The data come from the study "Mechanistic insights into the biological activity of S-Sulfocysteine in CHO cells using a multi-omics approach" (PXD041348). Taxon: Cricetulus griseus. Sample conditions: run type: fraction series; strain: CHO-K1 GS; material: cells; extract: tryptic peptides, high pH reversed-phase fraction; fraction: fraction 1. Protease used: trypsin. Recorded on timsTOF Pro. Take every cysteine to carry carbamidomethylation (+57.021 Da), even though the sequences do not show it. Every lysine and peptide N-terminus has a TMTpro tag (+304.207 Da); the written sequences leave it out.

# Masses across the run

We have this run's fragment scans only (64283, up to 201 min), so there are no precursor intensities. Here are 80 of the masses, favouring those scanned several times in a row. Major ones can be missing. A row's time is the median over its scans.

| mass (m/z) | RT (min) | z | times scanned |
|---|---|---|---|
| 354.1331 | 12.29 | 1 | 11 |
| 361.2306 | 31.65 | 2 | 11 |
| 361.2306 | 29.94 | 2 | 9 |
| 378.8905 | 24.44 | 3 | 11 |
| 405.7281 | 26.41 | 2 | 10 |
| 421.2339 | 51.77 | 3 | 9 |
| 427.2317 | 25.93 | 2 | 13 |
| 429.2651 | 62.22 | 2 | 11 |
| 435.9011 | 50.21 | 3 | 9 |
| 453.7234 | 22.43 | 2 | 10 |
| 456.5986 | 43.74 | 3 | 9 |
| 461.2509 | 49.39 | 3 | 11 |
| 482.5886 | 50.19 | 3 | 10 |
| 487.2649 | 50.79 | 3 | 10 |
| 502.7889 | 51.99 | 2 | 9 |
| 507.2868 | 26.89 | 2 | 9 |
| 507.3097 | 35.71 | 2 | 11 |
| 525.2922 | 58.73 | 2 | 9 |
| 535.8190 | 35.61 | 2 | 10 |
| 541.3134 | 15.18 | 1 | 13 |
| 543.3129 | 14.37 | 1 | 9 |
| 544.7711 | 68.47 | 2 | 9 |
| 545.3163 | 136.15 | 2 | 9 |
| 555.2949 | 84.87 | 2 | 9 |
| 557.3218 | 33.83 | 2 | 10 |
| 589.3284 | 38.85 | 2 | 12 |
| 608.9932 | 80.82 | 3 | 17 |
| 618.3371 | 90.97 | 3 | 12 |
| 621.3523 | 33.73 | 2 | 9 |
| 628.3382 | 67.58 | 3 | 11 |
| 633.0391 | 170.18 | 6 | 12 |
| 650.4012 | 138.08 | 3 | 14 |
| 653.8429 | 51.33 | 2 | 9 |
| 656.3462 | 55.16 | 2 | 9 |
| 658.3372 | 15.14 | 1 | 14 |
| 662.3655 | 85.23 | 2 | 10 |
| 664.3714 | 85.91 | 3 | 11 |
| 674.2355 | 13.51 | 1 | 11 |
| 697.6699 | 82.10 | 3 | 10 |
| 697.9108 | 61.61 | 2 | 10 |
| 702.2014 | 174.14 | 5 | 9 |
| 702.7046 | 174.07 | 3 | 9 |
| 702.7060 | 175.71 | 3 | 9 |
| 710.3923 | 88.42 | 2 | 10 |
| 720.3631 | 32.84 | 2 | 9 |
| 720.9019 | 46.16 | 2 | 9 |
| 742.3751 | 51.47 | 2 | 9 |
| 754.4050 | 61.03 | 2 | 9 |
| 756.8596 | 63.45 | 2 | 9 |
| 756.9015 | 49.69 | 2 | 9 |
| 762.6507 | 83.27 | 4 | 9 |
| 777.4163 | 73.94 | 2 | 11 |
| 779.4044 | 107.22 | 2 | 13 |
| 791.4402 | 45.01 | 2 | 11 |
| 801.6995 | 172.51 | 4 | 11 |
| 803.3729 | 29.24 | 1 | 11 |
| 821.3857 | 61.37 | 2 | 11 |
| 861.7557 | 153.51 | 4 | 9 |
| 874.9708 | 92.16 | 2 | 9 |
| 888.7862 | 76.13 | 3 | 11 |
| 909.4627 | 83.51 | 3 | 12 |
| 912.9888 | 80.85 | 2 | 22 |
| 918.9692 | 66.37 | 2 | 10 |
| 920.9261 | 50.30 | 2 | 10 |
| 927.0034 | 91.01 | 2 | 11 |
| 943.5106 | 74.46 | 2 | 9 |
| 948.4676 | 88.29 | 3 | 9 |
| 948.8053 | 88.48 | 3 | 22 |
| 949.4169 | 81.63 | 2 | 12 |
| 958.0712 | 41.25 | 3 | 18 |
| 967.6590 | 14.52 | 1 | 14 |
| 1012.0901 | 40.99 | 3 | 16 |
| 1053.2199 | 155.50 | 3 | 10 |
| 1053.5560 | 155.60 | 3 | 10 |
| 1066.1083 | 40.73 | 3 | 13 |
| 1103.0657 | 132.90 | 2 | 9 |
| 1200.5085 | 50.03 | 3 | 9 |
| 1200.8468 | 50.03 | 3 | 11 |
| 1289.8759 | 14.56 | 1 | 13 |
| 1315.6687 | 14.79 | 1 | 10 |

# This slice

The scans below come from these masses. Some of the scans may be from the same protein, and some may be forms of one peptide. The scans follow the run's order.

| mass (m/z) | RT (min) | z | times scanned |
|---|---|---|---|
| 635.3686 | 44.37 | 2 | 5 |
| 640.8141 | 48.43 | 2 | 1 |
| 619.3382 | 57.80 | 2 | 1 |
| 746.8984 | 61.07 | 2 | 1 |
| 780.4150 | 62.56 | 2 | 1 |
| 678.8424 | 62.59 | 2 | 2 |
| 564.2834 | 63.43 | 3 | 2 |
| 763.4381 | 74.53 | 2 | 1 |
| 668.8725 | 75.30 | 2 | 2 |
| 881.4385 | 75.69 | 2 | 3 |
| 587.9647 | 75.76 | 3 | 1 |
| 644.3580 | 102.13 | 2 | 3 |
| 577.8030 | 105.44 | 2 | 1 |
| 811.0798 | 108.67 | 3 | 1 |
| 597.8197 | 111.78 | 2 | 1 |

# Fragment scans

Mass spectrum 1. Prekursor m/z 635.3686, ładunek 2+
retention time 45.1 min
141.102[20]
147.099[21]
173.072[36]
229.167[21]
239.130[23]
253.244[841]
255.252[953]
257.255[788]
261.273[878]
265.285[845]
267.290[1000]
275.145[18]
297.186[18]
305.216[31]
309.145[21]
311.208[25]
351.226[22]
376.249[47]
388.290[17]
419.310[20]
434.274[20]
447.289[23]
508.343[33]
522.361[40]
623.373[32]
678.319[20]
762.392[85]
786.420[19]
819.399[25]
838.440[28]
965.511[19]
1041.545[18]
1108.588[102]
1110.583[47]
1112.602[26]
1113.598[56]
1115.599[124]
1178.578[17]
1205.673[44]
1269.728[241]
Top hit: AAAEDGK
Conf.: good
Lower-ranked matches: nothing close
Protein: DNA repair nuclease/redox regulator APEX1 (APE, Q9Z2J2)
Identified fragments:
| m/z | ion |
|---|---|
| 305.216 | whole tag |
| 376.249 | b1 |
| 447.289 | b2 |
| 508.343 | y2 |
| 623.373 | y3 |
| 762.392 | b5 |
| 1269.728 | precursor |

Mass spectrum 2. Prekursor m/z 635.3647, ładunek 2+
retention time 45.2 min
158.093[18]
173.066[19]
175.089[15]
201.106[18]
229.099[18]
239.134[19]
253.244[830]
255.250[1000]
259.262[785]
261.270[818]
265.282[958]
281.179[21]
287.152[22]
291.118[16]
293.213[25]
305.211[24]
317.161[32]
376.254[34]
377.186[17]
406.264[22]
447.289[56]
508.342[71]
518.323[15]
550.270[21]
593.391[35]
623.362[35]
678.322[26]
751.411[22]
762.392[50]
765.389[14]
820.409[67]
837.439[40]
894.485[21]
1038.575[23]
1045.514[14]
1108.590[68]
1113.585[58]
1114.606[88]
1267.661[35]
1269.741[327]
The same precursor as scan 1 and at about the same time. Recurring here: that scan's b1, b2, b5, y2 and y3.
Top hit: AAAEDGK
Conf.: good
Lower-ranked matches: nothing close
Protein: DNA repair nuclease/redox regulator APEX1 (APE, Q9Z2J2)
Identified fragments:
| m/z | ion |
|---|---|
| 376.254 | b1 |
| 447.289 | b2 |
| 508.342 | y2 |
| 518.323 | b3 |
| 623.362 | y3 |
| 762.392 | b5 |
| 894.485 | y6 |

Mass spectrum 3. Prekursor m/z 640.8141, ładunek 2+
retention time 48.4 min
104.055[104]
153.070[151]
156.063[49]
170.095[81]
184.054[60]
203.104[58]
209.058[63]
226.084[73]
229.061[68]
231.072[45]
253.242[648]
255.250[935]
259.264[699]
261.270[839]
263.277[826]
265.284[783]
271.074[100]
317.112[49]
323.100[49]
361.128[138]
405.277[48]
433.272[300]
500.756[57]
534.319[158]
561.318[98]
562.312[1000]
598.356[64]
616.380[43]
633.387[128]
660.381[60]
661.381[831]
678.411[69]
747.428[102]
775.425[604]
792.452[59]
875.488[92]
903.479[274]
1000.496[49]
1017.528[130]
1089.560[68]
Top hit: QEVNQNMN
Conf.: firm
Lower-ranked matches: nothing close
Protein: Mitochondrial import receptor subunit TOM34 (Tomm34, A0A3L7HDR5)
Identified fragments:
| m/z | ion |
|---|---|
| 104.055 | imm(M) |
| 405.277 | a1 |
| 433.272 | b1 |
| 534.319 | a2 |
| 562.312 | b2 |
| 633.387 | a3 |
| 661.381 | b3 |
| 747.428 | a4 |
| 775.425 | b4 |
| 875.488 | a5 |
| 903.479 | b5 |
| 1000.496 | b6-NH3 |
| 1017.528 | b6 |

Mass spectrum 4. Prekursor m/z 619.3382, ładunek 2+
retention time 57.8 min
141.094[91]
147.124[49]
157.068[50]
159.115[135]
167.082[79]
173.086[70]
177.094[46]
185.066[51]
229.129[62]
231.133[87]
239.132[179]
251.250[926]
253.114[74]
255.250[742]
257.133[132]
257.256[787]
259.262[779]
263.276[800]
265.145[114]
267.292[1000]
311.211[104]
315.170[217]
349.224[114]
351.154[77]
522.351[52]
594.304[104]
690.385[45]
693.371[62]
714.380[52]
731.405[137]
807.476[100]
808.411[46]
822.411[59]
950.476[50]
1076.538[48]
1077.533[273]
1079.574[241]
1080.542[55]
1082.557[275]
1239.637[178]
Top hit: SDSVEQLR
Conf.: fair
Lower-ranked matches: nothing close
Protein: Mitochondrial import receptor subunit TOM34 (Tomm34, A0A3L7HDR5), if the peptide is right
Identified fragments:
| m/z | ion |
|---|---|
| 594.304 | b3 |
| 693.371 | b4 |
| 714.380 | y6-NH3 |
| 731.405 | y6 |
| 822.411 | b5 |
| 950.476 | b6 |

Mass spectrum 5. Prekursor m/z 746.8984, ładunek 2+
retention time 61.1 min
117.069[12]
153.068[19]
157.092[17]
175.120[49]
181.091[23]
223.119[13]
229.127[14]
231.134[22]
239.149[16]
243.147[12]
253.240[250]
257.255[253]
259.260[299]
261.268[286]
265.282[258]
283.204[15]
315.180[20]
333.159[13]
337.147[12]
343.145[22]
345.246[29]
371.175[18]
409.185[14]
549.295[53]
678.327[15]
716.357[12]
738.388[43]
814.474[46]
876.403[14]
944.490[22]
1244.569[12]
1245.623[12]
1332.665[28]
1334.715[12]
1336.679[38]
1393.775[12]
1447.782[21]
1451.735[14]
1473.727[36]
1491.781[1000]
Top hit: ALQPDDSTVSR
Conf.: tentative
Lower-ranked matches: nothing close
Protein: HEAT repeat-containing protein 6 (Heatr6, A0A8C2L8E4), if the peptide is right
Identified fragments:
| m/z | ion |
|---|---|
| 175.120 | y1 |
| 549.295 | y5 |
| 738.388 | precursor-NH3++ |
| 876.403 | y8 |
| 944.490 | b6 |

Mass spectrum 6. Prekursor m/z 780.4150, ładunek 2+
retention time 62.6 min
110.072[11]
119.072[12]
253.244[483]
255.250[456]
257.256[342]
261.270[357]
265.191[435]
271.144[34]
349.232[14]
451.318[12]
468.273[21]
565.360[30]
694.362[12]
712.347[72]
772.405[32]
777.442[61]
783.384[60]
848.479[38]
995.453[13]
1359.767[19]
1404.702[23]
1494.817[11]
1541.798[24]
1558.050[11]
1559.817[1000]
Top hit: YEDAPDNK
Conf.: good
Lower-ranked matches: nothing close
Protein: DNA repair nuclease/redox regulator APEX1 (APE, Q9Z2J2)
Identified fragments:
| m/z | ion |
|---|---|
| 451.318 | y1 |
| 468.273 | b1 |
| 565.360 | y2 |
| 712.347 | b3 |
| 777.442 | y4 |
| 783.384 | b4 |
| 848.479 | y5 |
| 995.453 | b6 |
| 1559.817 | precursor |

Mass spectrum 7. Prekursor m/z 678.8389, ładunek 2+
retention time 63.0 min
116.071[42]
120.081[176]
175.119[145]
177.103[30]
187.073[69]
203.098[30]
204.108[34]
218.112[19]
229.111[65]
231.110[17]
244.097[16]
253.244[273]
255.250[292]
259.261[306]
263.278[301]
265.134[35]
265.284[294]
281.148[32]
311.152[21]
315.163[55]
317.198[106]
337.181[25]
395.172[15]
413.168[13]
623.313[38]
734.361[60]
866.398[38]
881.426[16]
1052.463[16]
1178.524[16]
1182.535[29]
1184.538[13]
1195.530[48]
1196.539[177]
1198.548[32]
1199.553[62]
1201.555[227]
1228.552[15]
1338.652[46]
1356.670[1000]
Top hit: GEGGEFSVDR
Conf.: fair
Lower-ranked matches: nothing close
Protein: Plasminogen activator inhibitor 1 RNA-binding protein isoform X2 (Serbp1, A0A8C2MCV4), if the peptide is right
Identified fragments:
| m/z | ion |
|---|---|
| 120.081 | imm(F) |
| 175.119 | y1 |
| 623.313 | y5 |
| 734.361 | b5 |
| 866.398 | y8 |
| 881.426 | b6 |
| 1356.670 | precursor |

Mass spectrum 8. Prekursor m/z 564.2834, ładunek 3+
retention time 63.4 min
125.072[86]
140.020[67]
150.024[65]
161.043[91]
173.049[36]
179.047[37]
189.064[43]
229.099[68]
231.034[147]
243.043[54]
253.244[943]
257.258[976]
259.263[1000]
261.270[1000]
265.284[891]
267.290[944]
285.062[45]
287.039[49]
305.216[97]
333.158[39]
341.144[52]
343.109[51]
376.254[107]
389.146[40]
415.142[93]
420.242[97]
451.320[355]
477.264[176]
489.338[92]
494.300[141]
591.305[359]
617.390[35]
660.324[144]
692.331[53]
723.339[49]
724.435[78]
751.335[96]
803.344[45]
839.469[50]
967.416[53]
Top hit: DGNCTDCIK
Conf.: good
Lower-ranked matches: nothing close
Protein: Mitochondrial import receptor subunit TOM34 (Tomm34, A0A3L7HDR5)
Identified fragments:
| m/z | ion |
|---|---|
| 305.216 | whole tag |
| 420.242 | b1 |
| 451.320 | y1 |
| 477.264 | b2 |
| 591.305 | b3 |
| 723.339 | a4 |
| 724.435 | y3 |
| 751.335 | b4 |
| 839.469 | y4 |
| 967.416 | b6 |

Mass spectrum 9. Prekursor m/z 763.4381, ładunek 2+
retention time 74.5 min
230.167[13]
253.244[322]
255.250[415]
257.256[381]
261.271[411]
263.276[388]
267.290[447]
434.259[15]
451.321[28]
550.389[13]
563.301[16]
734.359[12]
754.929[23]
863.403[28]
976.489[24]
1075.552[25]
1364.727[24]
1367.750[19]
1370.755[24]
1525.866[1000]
Top hit: EEGNELVK
Conf.: good
Lower-ranked matches: nothing close
Protein: Mitochondrial import receptor subunit TOM34 (Tomm34, A0A3L7HDR5)
Identified fragments:
| m/z | ion |
|---|---|
| 434.259 | b1 |
| 451.321 | y1 |
| 550.389 | y2 |
| 563.301 | b2 |
| 734.359 | b4 |
| 754.929 | precursor-NH3++ |
| 863.403 | b5 |
| 976.489 | b6 |
| 1075.552 | b7 |
| 1525.866 | precursor |

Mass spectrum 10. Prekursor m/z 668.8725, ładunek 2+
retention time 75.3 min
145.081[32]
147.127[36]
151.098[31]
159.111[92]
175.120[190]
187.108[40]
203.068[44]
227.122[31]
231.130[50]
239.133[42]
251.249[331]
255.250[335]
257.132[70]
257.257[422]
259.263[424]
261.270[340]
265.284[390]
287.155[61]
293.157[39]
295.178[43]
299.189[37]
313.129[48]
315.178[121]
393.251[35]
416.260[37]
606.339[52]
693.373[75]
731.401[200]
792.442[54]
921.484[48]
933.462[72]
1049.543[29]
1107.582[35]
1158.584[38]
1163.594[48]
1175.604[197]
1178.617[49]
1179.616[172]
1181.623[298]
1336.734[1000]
Top hit: VSDSVEQLR
Conf.: good
Lower-ranked matches: nothing close
Protein: Mitochondrial import receptor subunit TOM34 (Tomm34, A0A3L7HDR5)
Identified fragments:
| m/z | ion |
|---|---|
| 175.120 | y1 |
| 416.260 | y3 |
| 606.339 | b3 |
| 693.373 | b4 |
| 731.401 | y6 |
| 792.442 | b5 |
| 921.484 | b6 |
| 933.462 | y8 |
| 1049.543 | b7 |
| 1336.734 | precursor |

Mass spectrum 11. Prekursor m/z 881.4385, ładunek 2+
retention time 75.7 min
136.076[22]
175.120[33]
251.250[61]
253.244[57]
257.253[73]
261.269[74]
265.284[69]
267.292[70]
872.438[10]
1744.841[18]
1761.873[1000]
Top hit: NGQYGEASALYER
Conf.: tentative
Lower-ranked matches: nothing close
Protein: Mitochondrial import receptor subunit TOM34 (Tomm34, A0A3L7HDR5), if the peptide is right
Identified fragments:
| m/z | ion |
|---|---|
| 136.076 | imm(Y) |
| 175.120 | y1 |
| 872.438 | precursor-H2O++ |
| 1761.873 | precursor |

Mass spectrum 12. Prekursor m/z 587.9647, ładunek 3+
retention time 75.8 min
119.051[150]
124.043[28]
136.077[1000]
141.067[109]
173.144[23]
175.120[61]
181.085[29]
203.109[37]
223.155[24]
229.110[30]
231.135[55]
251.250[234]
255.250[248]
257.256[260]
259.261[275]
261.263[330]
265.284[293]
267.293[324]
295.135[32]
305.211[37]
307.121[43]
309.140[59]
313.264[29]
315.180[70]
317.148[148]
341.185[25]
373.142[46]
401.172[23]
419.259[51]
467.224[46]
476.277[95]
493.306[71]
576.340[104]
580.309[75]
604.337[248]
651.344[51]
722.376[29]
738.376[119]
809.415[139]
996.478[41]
Top hit: NGQYGEASALYER
Conf.: firm
Lower-ranked matches: nothing close
Protein: Mitochondrial import receptor subunit TOM34 (Tomm34, A0A3L7HDR5)
Identified fragments:
| m/z | ion |
|---|---|
| 136.077 | imm(Y) |
| 175.120 | y1 |
| 419.259 | b1 |
| 467.224 | y3 |
| 476.277 | b2 |
| 576.340 | a3 |
| 580.309 | y4 |
| 604.337 | b3 |
| 651.344 | y5 |
| 738.376 | y6 |
| 809.415 | y7 |

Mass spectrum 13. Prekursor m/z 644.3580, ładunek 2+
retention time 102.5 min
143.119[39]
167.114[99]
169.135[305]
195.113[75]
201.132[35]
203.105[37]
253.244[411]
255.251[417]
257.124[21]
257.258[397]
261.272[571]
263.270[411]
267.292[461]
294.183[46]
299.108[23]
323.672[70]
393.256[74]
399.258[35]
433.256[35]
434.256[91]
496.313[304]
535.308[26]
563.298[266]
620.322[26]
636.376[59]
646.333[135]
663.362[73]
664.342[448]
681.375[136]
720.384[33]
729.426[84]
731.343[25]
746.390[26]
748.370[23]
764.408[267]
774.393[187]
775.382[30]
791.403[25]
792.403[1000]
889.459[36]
Top hit: EETQPPVAL
Conf.: firm
Lower-ranked matches: nothing close
Protein: Plasminogen activator inhibitor 1 RNA-binding protein isoform X2 (Serbp1, A0A8C2MCV4)
Identified fragments:
| m/z | ion |
|---|---|
| 294.183 | internal-PPV |
| 399.258 | y4 |
| 434.256 | b1 |
| 496.313 | y5 |
| 535.308 | a2 |
| 563.298 | b2 |
| 646.333 | b3-H2O |
| 664.342 | b3 |
| 764.408 | a4 |
| 774.393 | b4-H2O |
| 775.382 | b4-NH3 |
| 792.403 | b4 |
| 889.459 | b5 |

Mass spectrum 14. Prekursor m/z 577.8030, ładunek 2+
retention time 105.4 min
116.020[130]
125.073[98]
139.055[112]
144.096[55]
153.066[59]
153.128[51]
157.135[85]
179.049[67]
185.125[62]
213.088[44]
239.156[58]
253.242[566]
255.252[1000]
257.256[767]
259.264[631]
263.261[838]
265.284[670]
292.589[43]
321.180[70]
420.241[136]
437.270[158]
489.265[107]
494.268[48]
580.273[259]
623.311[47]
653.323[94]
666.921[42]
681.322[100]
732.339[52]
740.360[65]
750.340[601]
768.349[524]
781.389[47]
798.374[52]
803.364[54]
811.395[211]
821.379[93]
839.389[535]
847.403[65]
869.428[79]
Top hit: DCTSALAL
Conf.: firm
Lower-ranked matches: nothing close
Protein: Mitochondrial import receptor subunit TOM34 (Tomm34, A0A3L7HDR5)
Identified fragments:
| m/z | ion |
|---|---|
| 420.241 | b1 |
| 580.273 | b2 |
| 653.323 | a3 |
| 681.322 | b3 |
| 740.360 | a4 |
| 750.340 | b4-H2O |
| 768.349 | b4 |
| 811.395 | a5 |
| 821.379 | b5-H2O |
| 839.389 | b5 |

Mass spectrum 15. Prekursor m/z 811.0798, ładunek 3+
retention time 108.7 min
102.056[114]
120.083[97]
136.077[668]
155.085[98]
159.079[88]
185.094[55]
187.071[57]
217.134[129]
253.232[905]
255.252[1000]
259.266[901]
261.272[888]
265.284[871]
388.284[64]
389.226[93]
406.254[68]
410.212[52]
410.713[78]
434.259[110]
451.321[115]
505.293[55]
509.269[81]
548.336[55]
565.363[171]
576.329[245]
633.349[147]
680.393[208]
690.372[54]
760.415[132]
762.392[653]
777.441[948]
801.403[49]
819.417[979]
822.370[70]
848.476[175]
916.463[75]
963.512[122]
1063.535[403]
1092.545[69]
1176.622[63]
Compared with scan 6, this peptide measures about 871.40 Da heavier. Recurring here: scan 6's y1, y2, y4 and y5.
Top hit: EAAGEGPFLYEDAPDNK
Conf.: firm
Lower-ranked matches: nothing close
Protein: DNA repair nuclease/redox regulator APEX1 (APE, Q9Z2J2)
Identified fragments:
| m/z | ion |
|---|---|
| 102.056 | imm(E) |
| 120.083 | imm(F) |
| 136.077 | imm(Y) |
| 187.071 | internal-GE |
| 389.226 | y4++ |
| 434.259 | b1 |
| 451.321 | y1 |
| 505.293 | b2 |
| 548.336 | a3 |
| 565.363 | y2 |
| 576.329 | b3 |
| 633.349 | b4 |
| 680.393 | y3 |
| 760.415 | y4-NH3 |
| 762.392 | b5 |
| 777.441 | y4 |
| 801.403 | b6-H2O |
| 819.417 | b6 |
| 848.476 | y5 |
| 916.463 | b7 |
| 963.512 | y6 |
| 1063.535 | b8 |
| 1092.545 | y7 |
| 1176.622 | b9 |

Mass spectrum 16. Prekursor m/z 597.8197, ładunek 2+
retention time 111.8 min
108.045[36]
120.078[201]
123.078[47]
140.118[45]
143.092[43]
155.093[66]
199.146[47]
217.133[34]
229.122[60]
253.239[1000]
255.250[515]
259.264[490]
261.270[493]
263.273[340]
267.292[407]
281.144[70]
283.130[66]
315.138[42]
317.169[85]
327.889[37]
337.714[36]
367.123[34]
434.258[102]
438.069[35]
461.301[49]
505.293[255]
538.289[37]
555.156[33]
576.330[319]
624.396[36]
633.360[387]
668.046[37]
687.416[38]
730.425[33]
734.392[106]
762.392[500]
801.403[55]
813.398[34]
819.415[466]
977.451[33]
Relative to scan 15, the neutral mass is about 1236.59 Da lighter. Recurring here: that scan's b1, b2, b3, b5 and b6.
Top hit: EAAGEGPFL
Conf.: firm
Lower-ranked matches: nothing close
Protein: DNA repair nuclease/redox regulator APEX1 (APE, Q9Z2J2)
Identified fragments:
| m/z | ion |
|---|---|
| 434.258 | b1 |
| 505.293 | b2 |
| 576.330 | b3 |
| 762.392 | b5 |
| 801.403 | b6-H2O |
| 819.415 | b6 |

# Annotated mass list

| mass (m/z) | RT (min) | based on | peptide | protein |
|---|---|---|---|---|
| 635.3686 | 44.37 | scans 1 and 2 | AAAEDGK | APE |
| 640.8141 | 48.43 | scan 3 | QEVNQNMN | Tomm34 |
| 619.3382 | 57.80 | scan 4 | SDSVEQLR (uncertain) | Tomm34, if the peptide is right |
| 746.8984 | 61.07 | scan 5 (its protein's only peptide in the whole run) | ALQPDDSTVSR (only a guess) | Heatr6, if the peptide is right (rests on one peptide) |
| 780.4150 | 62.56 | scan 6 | YEDAPDNK | APE |
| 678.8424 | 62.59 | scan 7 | GEGGEFSVDR (uncertain) | Serbp1, if the peptide is right |
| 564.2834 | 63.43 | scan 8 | DGNCTDCIK | Tomm34 |
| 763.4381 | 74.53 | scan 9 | EEGNELVK | Tomm34 |
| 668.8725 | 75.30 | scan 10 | VSDSVEQLR | Tomm34 |
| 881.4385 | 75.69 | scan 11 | NGQYGEASALYER (uncertain) | Tomm34, if the peptide is right |
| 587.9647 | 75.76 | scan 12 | NGQYGEASALYER | Tomm34 |
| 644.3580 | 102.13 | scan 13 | EETQPPVAL | Serbp1 |
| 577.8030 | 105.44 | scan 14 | DCTSALAL | Tomm34 |
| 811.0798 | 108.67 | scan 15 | EAAGEGPFLYEDAPDNK | APE |
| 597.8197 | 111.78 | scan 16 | EAAGEGPFL | APE |

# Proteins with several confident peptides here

- Scans 1, 2, 6, 15 and 16: 4 peptides of DNA repair nuclease/redox regulator APEX1 (APE, Q9Z2J2). These scans cover residues 8-14 and 35-51 of its 317 residues.
- Scans 3, 8, 9, 10, 12 and 14: 6 peptides of Mitochondrial import receptor subunit TOM34 (Tomm34, A0A3L7HDR5). These scans cover residues 5-13, 22-34, 64-80, 196-203 and 300-307 of its 307 residues. Scans 4 and 11 may belong here too.